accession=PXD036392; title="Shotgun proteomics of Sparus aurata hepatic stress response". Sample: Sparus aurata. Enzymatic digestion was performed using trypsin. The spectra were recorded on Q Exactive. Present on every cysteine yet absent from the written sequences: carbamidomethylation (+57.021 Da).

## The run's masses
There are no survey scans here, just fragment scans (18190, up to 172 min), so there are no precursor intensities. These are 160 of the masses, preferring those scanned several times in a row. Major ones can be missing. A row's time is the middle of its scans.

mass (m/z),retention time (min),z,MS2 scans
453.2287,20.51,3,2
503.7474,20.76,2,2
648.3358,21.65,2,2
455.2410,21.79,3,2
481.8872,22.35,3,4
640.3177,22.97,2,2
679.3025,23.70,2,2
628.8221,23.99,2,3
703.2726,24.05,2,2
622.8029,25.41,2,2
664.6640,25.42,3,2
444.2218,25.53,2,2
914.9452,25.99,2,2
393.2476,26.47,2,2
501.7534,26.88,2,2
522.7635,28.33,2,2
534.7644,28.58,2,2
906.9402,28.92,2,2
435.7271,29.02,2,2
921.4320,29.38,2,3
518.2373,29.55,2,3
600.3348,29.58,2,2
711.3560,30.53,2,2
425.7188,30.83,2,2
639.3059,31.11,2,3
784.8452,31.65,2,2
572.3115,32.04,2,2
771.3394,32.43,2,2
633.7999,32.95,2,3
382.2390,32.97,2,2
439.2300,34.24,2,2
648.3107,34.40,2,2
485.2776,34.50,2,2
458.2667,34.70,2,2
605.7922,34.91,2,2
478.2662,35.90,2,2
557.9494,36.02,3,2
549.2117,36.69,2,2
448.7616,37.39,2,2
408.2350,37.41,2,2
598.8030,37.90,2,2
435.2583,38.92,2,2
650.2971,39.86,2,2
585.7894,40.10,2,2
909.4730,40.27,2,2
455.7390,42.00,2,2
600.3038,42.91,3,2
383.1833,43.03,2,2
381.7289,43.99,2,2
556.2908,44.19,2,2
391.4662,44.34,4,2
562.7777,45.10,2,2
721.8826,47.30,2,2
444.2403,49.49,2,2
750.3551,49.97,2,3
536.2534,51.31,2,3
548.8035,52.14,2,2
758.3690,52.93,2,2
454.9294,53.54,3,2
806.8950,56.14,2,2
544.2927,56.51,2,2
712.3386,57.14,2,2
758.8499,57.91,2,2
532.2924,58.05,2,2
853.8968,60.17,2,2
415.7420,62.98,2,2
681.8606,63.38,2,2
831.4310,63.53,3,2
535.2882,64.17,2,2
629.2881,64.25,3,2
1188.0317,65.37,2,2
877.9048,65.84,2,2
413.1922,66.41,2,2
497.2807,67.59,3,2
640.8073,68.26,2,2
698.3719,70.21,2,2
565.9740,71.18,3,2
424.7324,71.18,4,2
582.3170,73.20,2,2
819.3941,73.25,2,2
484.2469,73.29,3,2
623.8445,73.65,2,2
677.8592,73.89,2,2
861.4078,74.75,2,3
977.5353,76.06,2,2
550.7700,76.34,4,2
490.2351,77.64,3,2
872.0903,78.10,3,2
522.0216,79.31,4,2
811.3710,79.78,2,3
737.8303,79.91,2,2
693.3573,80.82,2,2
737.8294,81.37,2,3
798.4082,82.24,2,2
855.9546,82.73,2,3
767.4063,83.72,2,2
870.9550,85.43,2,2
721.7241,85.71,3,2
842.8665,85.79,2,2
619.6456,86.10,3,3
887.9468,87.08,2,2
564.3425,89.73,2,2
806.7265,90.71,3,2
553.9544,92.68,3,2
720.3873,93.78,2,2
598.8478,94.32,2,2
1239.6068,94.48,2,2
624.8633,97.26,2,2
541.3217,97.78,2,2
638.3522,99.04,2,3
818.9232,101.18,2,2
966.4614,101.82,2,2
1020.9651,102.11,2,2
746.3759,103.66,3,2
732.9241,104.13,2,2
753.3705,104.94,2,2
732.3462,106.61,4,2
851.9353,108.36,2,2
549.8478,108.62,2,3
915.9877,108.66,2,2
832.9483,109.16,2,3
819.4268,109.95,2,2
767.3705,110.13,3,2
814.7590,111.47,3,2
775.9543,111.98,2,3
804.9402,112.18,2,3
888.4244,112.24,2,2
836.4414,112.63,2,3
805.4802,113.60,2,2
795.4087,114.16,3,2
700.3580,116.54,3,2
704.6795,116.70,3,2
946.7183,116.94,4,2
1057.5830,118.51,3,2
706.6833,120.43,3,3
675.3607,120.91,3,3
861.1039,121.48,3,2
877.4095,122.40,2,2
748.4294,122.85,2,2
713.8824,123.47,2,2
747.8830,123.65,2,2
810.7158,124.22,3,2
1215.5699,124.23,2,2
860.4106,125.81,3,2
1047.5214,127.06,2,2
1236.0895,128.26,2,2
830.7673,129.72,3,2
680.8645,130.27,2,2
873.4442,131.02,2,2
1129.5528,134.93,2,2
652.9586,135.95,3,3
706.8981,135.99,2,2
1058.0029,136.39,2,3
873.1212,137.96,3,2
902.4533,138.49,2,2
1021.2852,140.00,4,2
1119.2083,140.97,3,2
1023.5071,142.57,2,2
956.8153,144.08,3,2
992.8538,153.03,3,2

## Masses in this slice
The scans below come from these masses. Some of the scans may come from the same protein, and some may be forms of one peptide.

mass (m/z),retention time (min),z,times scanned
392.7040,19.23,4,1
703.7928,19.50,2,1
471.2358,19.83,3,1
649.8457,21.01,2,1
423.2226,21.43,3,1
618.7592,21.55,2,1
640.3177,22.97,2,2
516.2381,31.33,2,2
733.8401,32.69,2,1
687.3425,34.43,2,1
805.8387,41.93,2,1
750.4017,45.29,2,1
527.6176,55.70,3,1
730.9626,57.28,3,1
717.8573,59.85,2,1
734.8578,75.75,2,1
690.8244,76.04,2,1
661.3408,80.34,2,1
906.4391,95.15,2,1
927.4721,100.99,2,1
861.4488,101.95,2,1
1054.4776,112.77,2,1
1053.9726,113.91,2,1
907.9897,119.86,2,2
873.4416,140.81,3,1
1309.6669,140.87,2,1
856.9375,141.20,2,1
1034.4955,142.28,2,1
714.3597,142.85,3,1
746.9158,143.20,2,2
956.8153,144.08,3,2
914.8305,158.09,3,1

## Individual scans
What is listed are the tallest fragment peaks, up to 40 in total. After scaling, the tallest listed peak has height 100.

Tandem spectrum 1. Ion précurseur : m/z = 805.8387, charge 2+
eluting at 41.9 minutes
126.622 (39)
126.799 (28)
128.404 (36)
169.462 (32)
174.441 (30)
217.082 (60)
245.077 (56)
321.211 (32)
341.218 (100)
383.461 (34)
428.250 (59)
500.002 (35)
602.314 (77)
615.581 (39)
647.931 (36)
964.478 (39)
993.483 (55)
Best hit: DEDEEEYVSSSPPK, probability 0.90
Protein: Death-associated protein (DAP, A0A671VVP4)
Annotated peaks: 217.082 is a2, 245.077 is b2, 341.218 is y3, 428.250 is y4, 602.314 is y6, 993.483 is y9

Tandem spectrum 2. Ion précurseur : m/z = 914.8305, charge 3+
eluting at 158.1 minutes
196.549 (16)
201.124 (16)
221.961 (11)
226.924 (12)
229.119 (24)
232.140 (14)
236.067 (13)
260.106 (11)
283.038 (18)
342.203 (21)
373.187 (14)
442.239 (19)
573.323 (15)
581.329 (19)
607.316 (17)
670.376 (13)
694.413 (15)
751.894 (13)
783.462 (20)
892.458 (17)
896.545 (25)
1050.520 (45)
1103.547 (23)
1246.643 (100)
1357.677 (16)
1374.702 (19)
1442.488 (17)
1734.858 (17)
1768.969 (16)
Best hit: ISLADLVAIVEIMQPVGTGLDVFEGR, probability 0.90
Protein: glutathione transferase (gstt1a, A0A671X715)
Annotated peaks: 201.124 is b2, 229.119 is int. DL, 232.140 is y2, 260.106 is int. MQ, 342.203 is int. IVE, 607.316 is y5, 694.413 is b7-H2O, 783.462 is b8, 892.458 is y8, 896.545 is b9, 1050.520 is y10, 1246.643 is y12, 1357.677 is y13-NH3, 1374.702 is y13

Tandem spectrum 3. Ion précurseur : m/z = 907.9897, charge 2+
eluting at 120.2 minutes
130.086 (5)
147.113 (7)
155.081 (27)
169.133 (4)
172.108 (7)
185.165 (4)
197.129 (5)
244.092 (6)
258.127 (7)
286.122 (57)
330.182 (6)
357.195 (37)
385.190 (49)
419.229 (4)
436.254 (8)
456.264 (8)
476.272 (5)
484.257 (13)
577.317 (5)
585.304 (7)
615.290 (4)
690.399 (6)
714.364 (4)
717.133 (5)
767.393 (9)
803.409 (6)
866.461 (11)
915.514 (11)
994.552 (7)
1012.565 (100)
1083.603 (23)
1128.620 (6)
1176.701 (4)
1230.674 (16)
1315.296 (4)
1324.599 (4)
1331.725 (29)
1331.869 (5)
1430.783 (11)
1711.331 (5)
Best hit: none found

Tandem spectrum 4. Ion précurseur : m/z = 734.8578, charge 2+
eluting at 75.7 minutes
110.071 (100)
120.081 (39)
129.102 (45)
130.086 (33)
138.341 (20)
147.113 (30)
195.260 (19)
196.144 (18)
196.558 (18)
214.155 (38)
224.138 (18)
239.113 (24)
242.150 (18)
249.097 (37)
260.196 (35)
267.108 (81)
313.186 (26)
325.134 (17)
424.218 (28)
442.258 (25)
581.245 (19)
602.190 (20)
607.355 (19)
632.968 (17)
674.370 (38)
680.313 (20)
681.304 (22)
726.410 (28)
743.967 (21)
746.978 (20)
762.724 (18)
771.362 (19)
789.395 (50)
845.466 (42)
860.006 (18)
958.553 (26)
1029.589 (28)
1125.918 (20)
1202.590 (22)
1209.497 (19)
Best hit: HEWQVN[+0.9840]GLEDLK, probability 0.99
Protein: Cofilin 1 (CFL1, A0A671TTS1)
Annotated peaks: 110.071 is immonium H, 129.102 is y1-H2O, 130.086 is y1-NH3, 147.113 is y1, 239.113 is a2, 249.097 is b2-H2O, 260.196 is y2, 267.108 is b2, 581.245 is b4, 674.370 is y6, 680.313 is b5, 789.395 is y7

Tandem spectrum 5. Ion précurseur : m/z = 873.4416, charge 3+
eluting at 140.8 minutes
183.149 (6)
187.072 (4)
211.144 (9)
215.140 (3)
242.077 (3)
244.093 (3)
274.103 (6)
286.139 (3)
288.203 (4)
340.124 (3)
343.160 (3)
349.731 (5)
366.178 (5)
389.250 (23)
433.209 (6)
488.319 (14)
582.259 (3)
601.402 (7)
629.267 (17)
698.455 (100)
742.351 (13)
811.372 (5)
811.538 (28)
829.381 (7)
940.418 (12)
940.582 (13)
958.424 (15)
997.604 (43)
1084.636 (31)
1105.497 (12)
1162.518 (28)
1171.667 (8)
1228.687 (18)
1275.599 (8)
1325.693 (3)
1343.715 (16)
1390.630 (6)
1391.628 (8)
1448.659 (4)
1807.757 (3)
Best hit: AAFSHDLSEFGLDGSSGELPLVTIR, probability 0.99
Protein: Protein disulfide-isomerase (PDIA3, A0A671XUZ4)
Annotated peaks: 183.149 is int. LP-CO, 187.072 is int. GE, 211.144 is int. LP, 215.140 is int. TI, 274.103 is int. SGE, 286.139 is int. GLD, 288.203 is y2, 340.124 is int. SHD, 343.160 is int. GLDG, 349.731 is y6++, 366.178 is int. HDL, 389.250 is y3, 433.209 is int. FGLD, 488.319 is y4, 601.402 is y5, 629.267 is b6, 698.455 is y6, 742.351 is b7, 811.538 is y7, 829.381 is b8, 940.418 is b9-H2O, 940.582 is y8, 958.424 is b9, 997.604 is y9, 1084.636 is y10, 1105.497 is b10, 1162.518 is b11, 1171.667 is y11, 1228.687 is y12, 1275.599 is b12, 1325.693 is y13-H2O, 1343.715 is y13, 1390.630 is b13, 1391.628 is b13 isotope

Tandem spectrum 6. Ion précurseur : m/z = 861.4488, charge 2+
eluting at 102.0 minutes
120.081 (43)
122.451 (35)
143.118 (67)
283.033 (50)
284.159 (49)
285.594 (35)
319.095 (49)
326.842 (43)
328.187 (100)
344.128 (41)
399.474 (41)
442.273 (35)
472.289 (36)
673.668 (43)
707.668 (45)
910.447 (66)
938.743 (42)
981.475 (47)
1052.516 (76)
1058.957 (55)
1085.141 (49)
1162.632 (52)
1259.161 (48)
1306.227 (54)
Best hit: VLDVATAAAVNMAGQYK, probability 0.90
Protein: Adducin 3 (gamma) a (ADD3, A0A671W637)
Annotated peaks: 328.187 is b3, 910.447 is y8, 981.475 is y9, 1052.516 is y10

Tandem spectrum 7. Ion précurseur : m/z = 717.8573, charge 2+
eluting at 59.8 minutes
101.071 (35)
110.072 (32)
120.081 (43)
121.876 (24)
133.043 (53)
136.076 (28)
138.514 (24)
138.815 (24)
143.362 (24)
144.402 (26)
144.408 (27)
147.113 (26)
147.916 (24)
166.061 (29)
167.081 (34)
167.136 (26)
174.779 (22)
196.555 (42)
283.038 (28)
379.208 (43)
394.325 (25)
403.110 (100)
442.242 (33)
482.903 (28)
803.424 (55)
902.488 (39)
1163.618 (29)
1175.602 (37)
Best hit: QMCLVTENAQIK, probability 0.90
Protein: UPAR/Ly6 domain-containing protein (LOC115567119, A0A671XIT9)
Annotated peaks: 101.071 is a1, 133.043 is immonium C(cam), 147.113 is y1, 403.110 is b3-NH3, 803.424 is y7, 902.488 is y8, 1175.602 is y10

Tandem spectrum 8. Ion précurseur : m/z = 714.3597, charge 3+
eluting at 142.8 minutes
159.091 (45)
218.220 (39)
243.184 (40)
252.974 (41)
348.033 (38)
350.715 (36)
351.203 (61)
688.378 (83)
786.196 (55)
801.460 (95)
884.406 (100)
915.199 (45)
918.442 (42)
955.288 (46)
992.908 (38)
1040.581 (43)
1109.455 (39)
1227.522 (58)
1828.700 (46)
Best hit: ISGWTHAMPDMIISHLFGK, probability 0.90
Protein: N-myc downstream regulated 1a (NDRG1, A0A671YEM3)
Annotated peaks: 159.091 is immonium W, 351.203 is y3, 688.378 is y6, 801.460 is y7, 884.406 is b8, 1227.522 is b11

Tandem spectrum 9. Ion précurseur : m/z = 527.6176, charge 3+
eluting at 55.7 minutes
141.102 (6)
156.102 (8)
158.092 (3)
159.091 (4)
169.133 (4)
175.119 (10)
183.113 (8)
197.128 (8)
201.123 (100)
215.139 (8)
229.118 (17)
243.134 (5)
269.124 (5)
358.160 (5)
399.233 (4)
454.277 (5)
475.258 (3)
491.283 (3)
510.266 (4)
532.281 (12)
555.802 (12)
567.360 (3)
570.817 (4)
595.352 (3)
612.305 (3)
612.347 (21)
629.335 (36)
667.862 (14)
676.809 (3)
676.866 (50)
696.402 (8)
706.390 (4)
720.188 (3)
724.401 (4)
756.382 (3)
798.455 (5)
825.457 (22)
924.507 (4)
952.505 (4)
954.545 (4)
Best hit: DLEIERPVPGSNVR, probability 0.99
Protein: N-myc downstream regulated 1a (NDRG1, A0A671YEM3)
Annotated peaks: 158.092 is y1-NH3, 169.133 is int. PV-CO, 175.119 is y1, 197.128 is int. PV, 201.123 is a2, 215.139 is int. LE-CO, 229.118 is b2, 243.134 is int. LE, 358.160 is b3, 399.233 is int. IER, 475.258 is y4, 491.283 is y9++, 532.281 is y5, 555.802 is y10++, 612.305 is y6-NH3, 612.347 is y11++, 629.335 is y6, 667.862 is y12-H2O++, 676.866 is y12++, 724.401 is y13-H2O++, 756.382 is b6, 825.457 is y8, 924.507 is a8, 952.505 is b8

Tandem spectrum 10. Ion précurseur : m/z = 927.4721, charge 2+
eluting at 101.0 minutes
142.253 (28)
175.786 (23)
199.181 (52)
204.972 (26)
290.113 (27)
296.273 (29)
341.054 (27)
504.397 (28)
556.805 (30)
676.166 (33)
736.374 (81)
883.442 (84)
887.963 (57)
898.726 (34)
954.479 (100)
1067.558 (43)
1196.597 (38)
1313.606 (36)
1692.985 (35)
Best hit: LITNSEEIAFYNGNLR, probability 0.90
Protein: ATP-binding cassette sub-family D member 3 (ABCD3, A0A671Y0Z1)
Annotated peaks: 199.181 is a2, 736.374 is y6, 883.442 is y7, 954.479 is y8, 1067.558 is y9, 1196.597 is y10

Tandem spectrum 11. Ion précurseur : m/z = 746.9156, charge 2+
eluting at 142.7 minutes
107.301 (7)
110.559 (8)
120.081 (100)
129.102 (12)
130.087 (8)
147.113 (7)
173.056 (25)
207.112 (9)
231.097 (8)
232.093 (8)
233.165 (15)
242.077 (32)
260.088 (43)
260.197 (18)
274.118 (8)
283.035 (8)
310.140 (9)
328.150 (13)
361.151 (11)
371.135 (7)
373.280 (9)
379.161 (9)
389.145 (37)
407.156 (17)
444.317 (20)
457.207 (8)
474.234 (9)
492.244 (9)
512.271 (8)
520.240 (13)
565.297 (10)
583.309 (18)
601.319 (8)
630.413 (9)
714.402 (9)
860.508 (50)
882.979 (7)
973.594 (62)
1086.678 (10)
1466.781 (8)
Best hit: DGSFILTESVAILK, probability 0.99
Protein: glutathione transferase (gstt1a, A0A671X715)
Annotated peaks: 120.081 is immonium F, 129.102 is y1-H2O, 130.087 is y1-NH3, 147.113 is y1, 173.056 is b2, 231.097 is int. TE, 232.093 is a3, 242.077 is b3-H2O, 260.088 is b3, 260.197 is y2, 373.280 is y3, 379.161 is a4, 389.145 is b4-H2O, 407.156 is b4, 444.317 is y4, 492.244 is a5, 520.240 is b5, 630.413 is y6, 860.508 is y8, 973.594 is y9, 1086.678 is y10

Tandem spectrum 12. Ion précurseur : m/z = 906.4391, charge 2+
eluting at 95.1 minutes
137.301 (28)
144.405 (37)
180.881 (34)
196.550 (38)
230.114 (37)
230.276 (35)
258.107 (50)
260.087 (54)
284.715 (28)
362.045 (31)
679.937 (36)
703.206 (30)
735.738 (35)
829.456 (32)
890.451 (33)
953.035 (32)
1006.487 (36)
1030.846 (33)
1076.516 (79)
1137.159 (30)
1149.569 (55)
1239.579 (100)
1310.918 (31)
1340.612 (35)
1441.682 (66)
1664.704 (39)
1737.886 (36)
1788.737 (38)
Best hit: QELTTYADSLDSEALR, probability 0.90
Protein: Apolipoprotein A-IV-like (LOC115566727, A0A671WJF9)
Annotated peaks: 230.114 is a2, 258.107 is b2, 890.451 is y8, 1076.516 is y10, 1239.579 is y11, 1340.612 is y12, 1441.682 is y13

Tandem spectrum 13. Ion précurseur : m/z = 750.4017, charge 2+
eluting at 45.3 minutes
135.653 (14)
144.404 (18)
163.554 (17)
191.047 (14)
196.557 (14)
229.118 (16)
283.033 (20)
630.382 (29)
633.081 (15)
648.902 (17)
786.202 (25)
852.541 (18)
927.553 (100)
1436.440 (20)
Best hit: VEDTQPVTPVSVTK, probability 0.60
Protein: Alpha-mannosidase 2C1 (man2c1, A0A671UPM0), if the peptide is right
Annotated peaks: 229.118 is b2, 630.382 is y6, 927.553 is y9

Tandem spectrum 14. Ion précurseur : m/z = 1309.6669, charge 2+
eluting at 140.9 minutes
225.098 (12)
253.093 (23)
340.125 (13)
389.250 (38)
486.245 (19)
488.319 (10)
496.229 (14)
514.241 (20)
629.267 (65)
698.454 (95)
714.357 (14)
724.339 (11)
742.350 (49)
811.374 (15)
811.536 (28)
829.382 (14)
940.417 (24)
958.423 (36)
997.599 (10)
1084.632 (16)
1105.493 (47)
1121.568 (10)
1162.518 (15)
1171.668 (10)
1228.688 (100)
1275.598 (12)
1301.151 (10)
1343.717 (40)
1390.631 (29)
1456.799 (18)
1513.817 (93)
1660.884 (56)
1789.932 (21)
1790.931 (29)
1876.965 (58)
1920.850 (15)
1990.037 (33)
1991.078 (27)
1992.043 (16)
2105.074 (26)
The same neutral mass as scan 5, in a different charge state and at about the same time. Shared peaks include scan 5's y4, y6, y7, y9, y10, y11, y12 and y13.
Best hit: AAFSHDLSEFGLDGSSGELPLVTIR, probability 0.90
Protein: Protein disulfide-isomerase (PDIA3, A0A671XUZ4)
Annotated peaks: 225.098 is int. SH, 253.093 is int. HD, 340.125 is int. SHD, 389.250 is y3, 486.245 is a5, 488.319 is y4, 496.229 is b5-H2O, 514.241 is b5, 629.267 is b6, 698.454 is y6, 714.357 is a7, 742.350 is b7, 811.536 is y7, 829.382 is b8, 940.417 is b9-H2O, 958.423 is b9, 997.599 is y9, 1084.632 is y10, 1105.493 is b10, 1121.568 is y21++, 1162.518 is b11, 1171.668 is y11, 1228.688 is y12, 1275.598 is b12, 1301.151 is p-NH3++, 1343.717 is y13, 1390.631 is b13, 1456.799 is y14, 1513.817 is y15, 1660.884 is y16, 1789.932 is y17, 1790.931 is y17 isotope, 1876.965 is y18, 1920.850 is b19, 1990.037 is y19, 2105.074 is y20

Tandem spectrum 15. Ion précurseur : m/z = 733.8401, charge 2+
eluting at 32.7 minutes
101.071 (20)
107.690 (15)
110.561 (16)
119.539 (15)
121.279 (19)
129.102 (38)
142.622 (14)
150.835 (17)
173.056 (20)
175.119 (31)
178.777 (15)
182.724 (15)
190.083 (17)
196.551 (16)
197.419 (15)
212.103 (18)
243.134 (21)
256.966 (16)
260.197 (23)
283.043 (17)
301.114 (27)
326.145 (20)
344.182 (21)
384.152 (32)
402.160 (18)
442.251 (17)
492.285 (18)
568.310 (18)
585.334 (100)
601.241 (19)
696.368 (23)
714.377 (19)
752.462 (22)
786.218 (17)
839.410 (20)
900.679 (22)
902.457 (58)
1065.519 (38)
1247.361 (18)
Best hit: N[+0.9840]GQTYSTEPNNLK, probability 0.98
Protein: Large ribosomal subunit protein eL28 (RPL28, A0A671XNM6)
Annotated peaks: 101.071 is immonium Q, 129.102 is y1-H2O, 173.056 is b2, 212.103 is int. PN, 260.197 is y2, 301.114 is b3, 326.145 is int. PNN, 384.152 is b4-H2O, 402.160 is b4, 568.310 is y5-NH3, 585.334 is y5, 696.368 is y6-H2O, 714.377 is y6, 902.457 is y8, 1065.519 is y9

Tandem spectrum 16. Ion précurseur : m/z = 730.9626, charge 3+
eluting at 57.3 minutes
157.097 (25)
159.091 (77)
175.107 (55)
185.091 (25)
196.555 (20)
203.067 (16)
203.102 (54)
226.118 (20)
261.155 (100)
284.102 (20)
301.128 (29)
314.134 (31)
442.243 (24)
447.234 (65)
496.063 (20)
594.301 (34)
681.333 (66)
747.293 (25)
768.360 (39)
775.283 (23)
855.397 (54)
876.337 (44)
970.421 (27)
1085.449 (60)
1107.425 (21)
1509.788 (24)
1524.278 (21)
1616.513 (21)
Best hit: TTEYHDETEDDSSSFWNK, probability 0.99
Protein: C-type lectin domain family 10 member A (CLEC10A, A0A0E3EKP6)
Annotated peaks: 159.091 is immonium W, 175.107 is a2, 185.091 is b2-H2O, 203.067 is int. DS, 203.102 is b2, 261.155 is y2, 301.128 is int. YH, 314.134 is b3-H2O, 447.234 is y3, 594.301 is y4, 681.333 is y5, 747.293 is b6, 768.360 is y6, 855.397 is y7, 876.337 is b7, 970.421 is y8, 1085.449 is y9

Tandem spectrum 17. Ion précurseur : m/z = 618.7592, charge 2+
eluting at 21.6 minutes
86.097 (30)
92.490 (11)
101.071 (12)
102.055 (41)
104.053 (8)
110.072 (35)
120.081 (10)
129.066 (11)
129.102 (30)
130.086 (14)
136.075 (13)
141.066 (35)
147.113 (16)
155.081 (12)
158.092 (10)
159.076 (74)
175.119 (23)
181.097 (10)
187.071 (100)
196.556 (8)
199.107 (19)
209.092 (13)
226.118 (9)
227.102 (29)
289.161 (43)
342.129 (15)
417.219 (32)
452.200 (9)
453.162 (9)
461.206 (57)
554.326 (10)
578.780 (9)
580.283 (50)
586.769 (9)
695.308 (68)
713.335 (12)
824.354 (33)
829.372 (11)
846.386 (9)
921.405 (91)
Best hit: GEEPEDYQGGR, probability 0.99
Protein: Protein disulfide-isomerase A6 (PDIA6, A0A671WDS1)
Annotated peaks: 101.071 is immonium Q, 102.055 is immonium E, 136.075 is immonium Y, 158.092 is y1-NH3, 159.076 is a2, 175.119 is y1, 187.071 is b2, 199.107 is int. EP-CO, 209.092 is int. EP-H2O, 227.102 is int. EP, 289.161 is y3, 342.129 is int. PED, 417.219 is y4, 452.200 is y8-H2O++, 461.206 is y8++, 580.283 is y5, 695.308 is y6, 824.354 is y7, 921.405 is y8

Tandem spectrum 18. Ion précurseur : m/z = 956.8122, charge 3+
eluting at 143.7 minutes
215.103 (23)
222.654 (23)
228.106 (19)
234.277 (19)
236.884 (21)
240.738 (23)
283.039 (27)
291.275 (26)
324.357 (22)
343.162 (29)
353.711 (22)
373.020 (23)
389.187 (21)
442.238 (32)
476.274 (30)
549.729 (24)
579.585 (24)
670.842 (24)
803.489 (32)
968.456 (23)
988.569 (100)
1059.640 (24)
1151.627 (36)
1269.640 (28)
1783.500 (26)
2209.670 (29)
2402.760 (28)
Best hit: DVQTTNPIENNGLYSAYGQLTLSLEK, probability 0.60
Protein: Ig-like domain-containing protein (A0A671USN8), if the peptide is right
Annotated peaks: 215.103 is b2, 343.162 is b3, 476.274 is y4, 803.489 is y7, 988.569 is y9, 1151.627 is y10

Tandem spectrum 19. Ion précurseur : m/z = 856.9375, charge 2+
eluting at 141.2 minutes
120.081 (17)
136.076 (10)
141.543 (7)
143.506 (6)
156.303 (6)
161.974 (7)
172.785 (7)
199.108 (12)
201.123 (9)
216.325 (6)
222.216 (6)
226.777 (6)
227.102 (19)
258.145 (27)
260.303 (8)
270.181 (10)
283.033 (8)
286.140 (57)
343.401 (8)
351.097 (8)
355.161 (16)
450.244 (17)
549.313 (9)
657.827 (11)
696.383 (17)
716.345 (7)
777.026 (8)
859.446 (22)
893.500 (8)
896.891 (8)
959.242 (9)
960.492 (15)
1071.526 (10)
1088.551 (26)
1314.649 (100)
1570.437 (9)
Best hit: DGLLPEQTYFVGFAR, probability 0.99
Protein: Glucose-6-phosphate 1-dehydrogenase (G6PD, A0A671W2T6)
Annotated peaks: 120.081 is immonium F, 136.076 is immonium Y, 199.108 is int. PE-CO, 227.102 is int. PE, 258.145 is a3, 286.140 is b3, 355.161 is int. PEQ, 450.244 is y4, 549.313 is y5, 657.827 is y11++, 696.383 is y6, 859.446 is y7, 960.492 is y8, 1071.526 is y9-NH3, 1088.551 is y9, 1314.649 is y11

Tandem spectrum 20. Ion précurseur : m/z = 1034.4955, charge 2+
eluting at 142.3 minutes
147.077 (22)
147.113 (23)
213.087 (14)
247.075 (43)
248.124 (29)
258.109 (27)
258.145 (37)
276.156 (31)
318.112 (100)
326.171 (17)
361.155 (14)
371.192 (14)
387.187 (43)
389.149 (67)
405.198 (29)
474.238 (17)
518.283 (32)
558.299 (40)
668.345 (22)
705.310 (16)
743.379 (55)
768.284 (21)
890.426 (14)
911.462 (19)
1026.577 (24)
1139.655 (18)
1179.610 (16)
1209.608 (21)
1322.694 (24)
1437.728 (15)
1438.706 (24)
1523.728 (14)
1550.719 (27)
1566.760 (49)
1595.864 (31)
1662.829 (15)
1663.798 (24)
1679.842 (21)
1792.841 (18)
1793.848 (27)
Best hit: unassigned

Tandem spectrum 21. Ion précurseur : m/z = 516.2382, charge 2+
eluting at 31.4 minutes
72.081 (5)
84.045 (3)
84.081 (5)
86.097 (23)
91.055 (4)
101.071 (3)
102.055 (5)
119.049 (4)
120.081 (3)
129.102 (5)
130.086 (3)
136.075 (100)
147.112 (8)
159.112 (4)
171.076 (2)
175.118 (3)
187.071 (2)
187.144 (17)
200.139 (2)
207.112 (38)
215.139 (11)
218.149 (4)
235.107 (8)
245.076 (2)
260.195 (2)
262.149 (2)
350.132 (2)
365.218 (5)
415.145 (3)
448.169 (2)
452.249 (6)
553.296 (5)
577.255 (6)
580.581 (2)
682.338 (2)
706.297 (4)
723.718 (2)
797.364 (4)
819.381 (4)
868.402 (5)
Best hit: YADETSFAK, probability 0.99
Protein: Glucose-6-phosphate 1-dehydrogenase (G6PD, A0A671W2T6)
Annotated peaks: 84.045 is immonium E-H2O, 84.081 is immonium K-NH3, 102.055 is immonium E, 120.081 is immonium F, 129.102 is y1-H2O, 130.086 is y1-NH3, 136.075 is immonium Y, 147.112 is y1, 187.071 is int. AD, 200.139 is y2-H2O, 207.112 is a2, 218.149 is y2, 235.107 is b2, 245.076 is int. DE, 350.132 is b3, 365.218 is y3, 452.249 is y4, 553.296 is y5, 682.338 is y6, 797.364 is y7, 868.402 is y8

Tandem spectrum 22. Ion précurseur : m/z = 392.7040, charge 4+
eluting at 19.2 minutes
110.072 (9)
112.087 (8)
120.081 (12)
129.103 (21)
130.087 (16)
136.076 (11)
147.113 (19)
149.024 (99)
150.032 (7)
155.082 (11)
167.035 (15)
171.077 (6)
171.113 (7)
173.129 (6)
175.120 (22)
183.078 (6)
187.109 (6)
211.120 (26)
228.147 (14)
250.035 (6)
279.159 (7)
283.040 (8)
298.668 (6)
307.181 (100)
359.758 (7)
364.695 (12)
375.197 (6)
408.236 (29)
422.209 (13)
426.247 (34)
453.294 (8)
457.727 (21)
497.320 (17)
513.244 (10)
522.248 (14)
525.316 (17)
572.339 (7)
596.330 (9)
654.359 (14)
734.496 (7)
Best hit: ARPTVEADDGPQRR, probability 0.99
Protein: Eukaryotic translation initiation factor 4B (EIF4B, A0A671XHA2)
Annotated peaks: 112.087 is immonium R-NH3, 155.082 is int. GP, 175.120 is y1, 211.120 is b2-NH3, 228.147 is b2, 298.668 is y5-NH3++, 307.181 is y5++, 364.695 is y6++, 408.236 is b4-H2O, 422.209 is y7++, 426.247 is b4, 457.727 is y8++, 497.320 is a5, 513.244 is y9-H2O++, 522.248 is y9++, 525.316 is b5, 596.330 is y5-NH3, 654.359 is b6

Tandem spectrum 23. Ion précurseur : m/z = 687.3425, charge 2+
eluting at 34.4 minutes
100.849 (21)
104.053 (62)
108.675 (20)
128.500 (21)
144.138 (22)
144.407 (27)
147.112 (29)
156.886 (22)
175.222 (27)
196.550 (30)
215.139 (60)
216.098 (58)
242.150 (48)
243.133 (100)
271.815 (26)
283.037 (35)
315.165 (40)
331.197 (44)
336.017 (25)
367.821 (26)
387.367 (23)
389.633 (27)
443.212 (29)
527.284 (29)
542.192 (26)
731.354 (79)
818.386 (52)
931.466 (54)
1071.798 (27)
Best hit: IEEALSPESSPSK, probability 0.99
Protein: Adducin 3 (gamma) a (ADD3, A0A671W637)
Annotated peaks: 147.112 is y1, 215.139 is a2, 243.133 is b2, 331.197 is y3, 443.212 is b4, 731.354 is y7, 818.386 is y8, 931.466 is y9

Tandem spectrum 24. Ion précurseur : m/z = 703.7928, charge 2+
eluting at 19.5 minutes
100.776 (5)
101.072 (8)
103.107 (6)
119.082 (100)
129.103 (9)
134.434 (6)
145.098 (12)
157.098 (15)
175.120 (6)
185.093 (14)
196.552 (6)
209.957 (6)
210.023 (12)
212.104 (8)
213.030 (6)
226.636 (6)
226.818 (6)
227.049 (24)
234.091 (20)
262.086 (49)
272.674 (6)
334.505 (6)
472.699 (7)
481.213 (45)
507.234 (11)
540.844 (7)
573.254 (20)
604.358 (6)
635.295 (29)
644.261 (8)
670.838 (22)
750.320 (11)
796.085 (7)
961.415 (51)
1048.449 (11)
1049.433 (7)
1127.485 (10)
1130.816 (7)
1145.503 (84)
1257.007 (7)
Best hit: TCPSPNDQCATR, probability 0.99
Protein: UPAR/Ly6 domain-containing protein (LOC115567119, A0A671XIT9)
Annotated peaks: 101.072 is immonium Q, 157.098 is int. PS-CO, 175.120 is y1, 185.093 is int. PS, 212.104 is int. PN, 234.091 is a2, 262.086 is b2, 472.699 is y8-NH3++, 481.213 is y8++, 507.234 is y4, 573.254 is y10++, 635.295 is y5, 644.261 is y11-H2O++, 750.320 is y6, 961.415 is y8, 1048.449 is y9, 1127.485 is y10-H2O, 1145.503 is y10

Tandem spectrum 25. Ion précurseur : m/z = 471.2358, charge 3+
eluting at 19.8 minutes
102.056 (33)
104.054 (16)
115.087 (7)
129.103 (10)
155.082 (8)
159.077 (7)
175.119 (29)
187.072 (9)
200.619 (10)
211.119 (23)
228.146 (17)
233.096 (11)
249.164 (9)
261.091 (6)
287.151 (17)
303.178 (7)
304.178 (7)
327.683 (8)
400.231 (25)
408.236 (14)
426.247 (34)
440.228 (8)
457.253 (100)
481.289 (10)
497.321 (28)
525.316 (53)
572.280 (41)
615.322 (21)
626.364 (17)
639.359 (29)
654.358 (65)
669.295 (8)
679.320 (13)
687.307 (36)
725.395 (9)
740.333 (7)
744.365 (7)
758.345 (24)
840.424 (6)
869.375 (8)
Relative to scan 22, this peptide measures about 156.10 Da lighter. The peaks in common include scan 22's b2, b4, b5, b6 and y1.
Best hit: ARPTVEADDGPQR, probability 0.99
Protein: Eukaryotic translation initiation factor 4B (EIF4B, A0A671XHA2)
Annotated peaks: 102.056 is immonium E, 155.082 is int. GP, 159.077 is int. AD-CO, 175.119 is y1, 187.072 is int. AD, 200.619 is y3++, 211.119 is b2-NH3, 228.146 is b2, 303.178 is y2, 327.683 is b6++, 400.231 is y3, 408.236 is b4-H2O, 426.247 is b4, 440.228 is y4-NH3, 457.253 is y4, 497.321 is a5, 525.316 is b5, 572.280 is y5, 626.364 is a6, 654.358 is b6, 669.295 is y6-H2O, 687.307 is y6, 725.395 is b7, 740.333 is y7-H2O, 758.345 is y7, 840.424 is b8, 869.375 is y8-H2O

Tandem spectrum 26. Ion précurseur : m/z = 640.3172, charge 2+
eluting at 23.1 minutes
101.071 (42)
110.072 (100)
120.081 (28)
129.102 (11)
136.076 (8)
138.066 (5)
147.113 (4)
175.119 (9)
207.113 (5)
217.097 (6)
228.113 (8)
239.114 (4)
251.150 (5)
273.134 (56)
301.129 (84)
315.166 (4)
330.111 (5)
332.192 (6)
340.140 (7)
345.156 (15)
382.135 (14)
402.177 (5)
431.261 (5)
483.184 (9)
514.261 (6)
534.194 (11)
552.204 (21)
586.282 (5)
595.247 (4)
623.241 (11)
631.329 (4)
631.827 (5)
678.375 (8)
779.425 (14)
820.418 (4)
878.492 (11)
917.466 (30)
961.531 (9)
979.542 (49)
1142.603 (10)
Best hit: FSQPGSSSAVQGK, probability 0.90
Protein: Lipase maturation factor (LMF1, A0A023I9D4)
Annotated peaks: 101.071 is immonium Q, 120.081 is immonium F, 129.102 is y1-H2O, 147.113 is y1, 207.113 is a2, 217.097 is b2-H2O, 315.166 is y3-NH3, 332.192 is y3, 345.156 is b3-H2O, 431.261 is y4, 514.261 is y11-H2O++, 820.418 is y9, 917.466 is y10
Probably co-isolated: HYTVTTTTVTR/2 at m/z 640.34, with 175.119 is y1, 301.129 is b2, 402.177 is b3, 678.375 is y6, 779.425 is y7, 878.492 is y8, 979.542 is y9, 1142.603 is y10

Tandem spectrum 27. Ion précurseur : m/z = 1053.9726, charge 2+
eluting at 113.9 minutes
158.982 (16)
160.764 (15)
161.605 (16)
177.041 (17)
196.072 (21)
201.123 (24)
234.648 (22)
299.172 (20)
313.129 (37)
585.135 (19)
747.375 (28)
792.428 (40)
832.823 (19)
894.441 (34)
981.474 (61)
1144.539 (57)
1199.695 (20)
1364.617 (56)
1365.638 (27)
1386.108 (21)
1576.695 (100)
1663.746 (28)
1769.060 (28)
Best hit: GWSLSPDGYYSFTSQQQR, probability 0.90
Protein: 26S proteasome non-ATPase regulatory subunit 8 (PSMD8, A0A671XM59)
Annotated peaks: 201.123 is int. SL, 313.129 is b3-H2O, 747.375 is y6, 894.441 is y7, 981.474 is y8, 1144.539 is y9, 1364.617 is y11, 1576.695 is y13, 1663.746 is y14

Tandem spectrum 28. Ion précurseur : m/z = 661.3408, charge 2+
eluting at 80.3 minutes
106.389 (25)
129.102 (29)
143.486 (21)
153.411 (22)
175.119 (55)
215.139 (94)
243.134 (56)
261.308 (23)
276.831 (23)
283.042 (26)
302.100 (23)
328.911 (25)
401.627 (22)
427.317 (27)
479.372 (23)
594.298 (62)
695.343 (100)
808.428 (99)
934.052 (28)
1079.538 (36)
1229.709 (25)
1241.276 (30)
Best hit: LEGDVLTGTFNR, probability 0.90
Protein: Cellular retinoic acid-binding protein 1 (FABP2, A0A671WDA2)
Annotated peaks: 175.119 is y1, 215.139 is a2, 243.134 is b2, 302.100 is int. EGD, 594.298 is y5, 695.343 is y6, 808.428 is y7, 1079.538 is y10

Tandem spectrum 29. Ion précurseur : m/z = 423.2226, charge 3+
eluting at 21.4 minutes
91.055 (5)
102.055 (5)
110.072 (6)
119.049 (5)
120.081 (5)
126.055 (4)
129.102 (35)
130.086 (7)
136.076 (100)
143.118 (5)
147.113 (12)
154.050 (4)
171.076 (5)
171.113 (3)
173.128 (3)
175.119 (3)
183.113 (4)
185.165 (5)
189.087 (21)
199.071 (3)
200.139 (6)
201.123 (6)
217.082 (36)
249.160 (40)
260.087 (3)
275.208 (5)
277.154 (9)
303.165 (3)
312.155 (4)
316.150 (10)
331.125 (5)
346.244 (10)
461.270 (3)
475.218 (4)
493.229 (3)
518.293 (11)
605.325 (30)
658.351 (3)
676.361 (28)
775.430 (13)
Best hit: YLSEVASGDAKK, probability 0.99
Protein: Tyrosine 3-monooxygenase/tryptophan 5-monooxygenase activation protein beta (YWHAB, A0A671XKB9)
Annotated peaks: 102.055 is immonium E, 129.102 is y1-H2O, 130.086 is y1-NH3, 136.076 is immonium Y, 143.118 is int. VA-CO, 147.113 is y1, 171.113 is int. VA, 173.128 is int. LS-CO, 183.113 is int. LS-H2O, 189.087 is int. SE-CO, 199.071 is int. SE-H2O, 200.139 is int. AK, 201.123 is int. LS, 217.082 is int. SE, 249.160 is a2, 260.087 is int. SGD, 275.208 is y2, 277.154 is b2, 303.165 is y6++, 316.150 is int. SEV, 331.125 is int. ASGD, 346.244 is y3, 461.270 is y4, 475.218 is b4-H2O, 493.229 is b4, 518.293 is y5, 605.325 is y6, 658.351 is y7-H2O, 676.361 is y7, 775.430 is y8

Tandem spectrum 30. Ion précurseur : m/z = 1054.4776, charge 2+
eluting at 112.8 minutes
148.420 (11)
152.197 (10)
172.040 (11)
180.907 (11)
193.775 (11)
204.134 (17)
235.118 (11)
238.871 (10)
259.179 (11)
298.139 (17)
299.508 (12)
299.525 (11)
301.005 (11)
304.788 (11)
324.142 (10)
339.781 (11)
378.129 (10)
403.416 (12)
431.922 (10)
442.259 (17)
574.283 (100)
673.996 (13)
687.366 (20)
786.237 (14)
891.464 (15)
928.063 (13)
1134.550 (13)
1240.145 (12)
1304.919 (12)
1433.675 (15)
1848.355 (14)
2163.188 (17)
Best hit: FDDPEAGLENEGFLPSADGK, probability 0.90
Protein: Solute carrier family 38 member 3 (SLC38A3, A0A671XPA6)
Annotated peaks: 204.134 is y2, 298.139 is int. PEA, 378.129 is b3, 574.283 is y6, 687.366 is y7, 891.464 is y9, 1134.550 is y11, 1433.675 is y14

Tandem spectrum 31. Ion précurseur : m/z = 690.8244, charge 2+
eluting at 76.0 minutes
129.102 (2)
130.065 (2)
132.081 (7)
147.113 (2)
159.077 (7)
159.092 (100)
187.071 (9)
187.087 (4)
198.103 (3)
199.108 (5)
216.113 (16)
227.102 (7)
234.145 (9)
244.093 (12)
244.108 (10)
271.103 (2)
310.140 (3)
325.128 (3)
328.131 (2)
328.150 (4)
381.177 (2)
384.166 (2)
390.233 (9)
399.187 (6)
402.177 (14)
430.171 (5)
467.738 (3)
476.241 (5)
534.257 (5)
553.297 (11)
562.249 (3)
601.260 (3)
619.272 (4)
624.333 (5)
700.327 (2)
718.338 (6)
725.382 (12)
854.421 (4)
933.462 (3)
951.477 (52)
Best hit: DAGWPETAYGVSK, probability 0.99
Protein: carbonyl reductase (NADPH) (K7P680)
Annotated peaks: 129.102 is y1-H2O, 147.113 is y1, 159.077 is a2, 159.092 is immonium W, 187.071 is b2, 199.108 is int. PE-CO, 216.113 is int. GW-CO, 227.102 is int. PE, 234.145 is y2, 244.093 is b3, 244.108 is int. GW, 310.140 is int. PET-H2O, 328.150 is int. PET, 390.233 is y4, 399.187 is int. PETA, 402.177 is a4, 430.171 is b4, 476.241 is y9++, 553.297 is y5, 562.249 is int. PETAY, 619.272 is int. PETAYG, 624.333 is y6, 725.382 is y7, 854.421 is y8, 933.462 is y9-H2O, 951.477 is y9

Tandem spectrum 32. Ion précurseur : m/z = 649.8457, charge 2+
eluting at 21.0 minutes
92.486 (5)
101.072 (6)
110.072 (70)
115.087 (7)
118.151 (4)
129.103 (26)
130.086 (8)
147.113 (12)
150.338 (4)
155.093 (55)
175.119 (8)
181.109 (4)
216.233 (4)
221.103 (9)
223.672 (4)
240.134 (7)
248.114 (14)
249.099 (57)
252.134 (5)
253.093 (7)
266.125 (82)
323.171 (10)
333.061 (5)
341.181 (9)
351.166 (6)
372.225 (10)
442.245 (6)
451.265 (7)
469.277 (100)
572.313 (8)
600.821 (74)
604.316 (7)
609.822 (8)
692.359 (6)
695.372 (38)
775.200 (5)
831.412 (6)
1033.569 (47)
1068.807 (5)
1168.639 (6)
Best hit: HQPAAVPEPPQK, probability 0.90
Protein: Death-associated protein (DAP, A0A671VVP4)
Annotated peaks: 101.072 is immonium Q, 110.072 is immonium H, 129.103 is y1-H2O, 130.086 is y1-NH3, 147.113 is y1, 240.134 is int. PAA, 248.114 is b2-H2O, 249.099 is b2-NH3, 266.125 is b2, 323.171 is int. PPQ, 372.225 is y3, 451.265 is y4-H2O, 469.277 is y4, 572.313 is y11-H2O++, 604.316 is b6, 695.372 is y6, 1033.569 is y10

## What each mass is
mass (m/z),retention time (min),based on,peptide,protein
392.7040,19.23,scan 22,ARPTVEADDGPQRR,EIF4B
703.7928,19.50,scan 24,TCPSPNDQCATR,UPAR/Ly6 domain-containing protein (A0A671XIT9)
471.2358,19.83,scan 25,ARPTVEADDGPQR,EIF4B
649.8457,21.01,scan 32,HQPAAVPEPPQK,DAP
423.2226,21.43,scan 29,YLSEVASGDAKK,YWHAB
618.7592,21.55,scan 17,GEEPEDYQGGR,PDIA6
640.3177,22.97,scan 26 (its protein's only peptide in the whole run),FSQPGSSSAVQGK,LMF1 (rests on one peptide)
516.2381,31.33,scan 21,YADETSFAK,G6PD
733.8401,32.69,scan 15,N[+0.9840]GQTYSTEPNNLK,RPL28
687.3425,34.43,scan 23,IEEALSPESSPSK,ADD3
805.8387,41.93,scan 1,DEDEEEYVSSSPPK,DAP
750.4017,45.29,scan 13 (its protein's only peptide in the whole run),VEDTQPVTPVSVTK (uncertain),"man2c1, if the peptide is right (rests on one peptide)"
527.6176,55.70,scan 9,DLEIERPVPGSNVR,NDRG1
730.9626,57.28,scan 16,TTEYHDETEDDSSSFWNK,CLEC10A
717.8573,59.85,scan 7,QMCLVTENAQIK,UPAR/Ly6 domain-containing protein (A0A671XIT9)
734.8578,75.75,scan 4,HEWQVN[+0.9840]GLEDLK,CFL1
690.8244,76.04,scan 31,DAGWPETAYGVSK,carbonyl reductase (NADPH) (K7P680)
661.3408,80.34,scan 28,LEGDVLTGTFNR,FABP2
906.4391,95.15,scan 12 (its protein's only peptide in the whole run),QELTTYADSLDSEALR,Apolipoprotein A-IV-like (A0A671WJF9) (rests on one peptide)
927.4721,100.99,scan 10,LITNSEEIAFYNGNLR,ABCD3
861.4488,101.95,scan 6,VLDVATAAAVNMAGQYK,ADD3
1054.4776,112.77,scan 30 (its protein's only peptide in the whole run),FDDPEAGLENEGFLPSADGK,SLC38A3 (rests on one peptide)
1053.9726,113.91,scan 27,GWSLSPDGYYSFTSQQQR,PSMD8
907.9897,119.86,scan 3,no label,-
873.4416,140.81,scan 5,AAFSHDLSEFGLDGSSGELPLVTIR,PDIA3
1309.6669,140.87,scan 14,AAFSHDLSEFGLDGSSGELPLVTIR,PDIA3
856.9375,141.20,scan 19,DGLLPEQTYFVGFAR,G6PD
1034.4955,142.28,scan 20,no label,-
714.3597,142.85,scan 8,ISGWTHAMPDMIISHLFGK,NDRG1
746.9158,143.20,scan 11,DGSFILTESVAILK,gstt1a
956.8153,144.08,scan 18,DVQTTNPIENNGLYSAYGQLTLSLEK (uncertain),"Ig-like domain-containing protein (A0A671USN8), if the peptide is right"
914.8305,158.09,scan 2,ISLADLVAIVEIMQPVGTGLDVFEGR,gstt1a

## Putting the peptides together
- Scans 1 and 32: 2 peptides of Death-associated protein (DAP, A0A671VVP4). These scans cover residues 30-55 of its 105 residues.
- Scans 2 and 11: 2 peptides of glutathione transferase (gstt1a, A0A671X715). These scans cover residues 97-110 and 203-228 of its 282 residues.
- Scans 6 and 23: 2 peptides of Adducin 3 (gamma) a (ADD3, A0A671W637). These scans cover residues 345-361 and 645-657 of its 684 residues.
- Scans 7 and 24: 2 peptides of UPAR/Ly6 domain-containing protein (LOC115567119, A0A671XIT9). These scans cover residues 38-49 and 154-165 of its 204 residues.
- Scans 8 and 9: 2 peptides of N-myc downstream regulated 1a (NDRG1, A0A671YEM3). These scans cover residues 177-195 and 233-246 of its 397 residues.
- Scans 19 and 21: 2 peptides of Glucose-6-phosphate 1-dehydrogenase (G6PD, A0A671W2T6). These scans cover residues 83-97 and 137-145 of its 542 residues.
- Scans 22 and 25: 2 peptides of Eukaryotic translation initiation factor 4B (EIF4B, A0A671XHA2). These scans cover residues 207-220 of its 647 residues.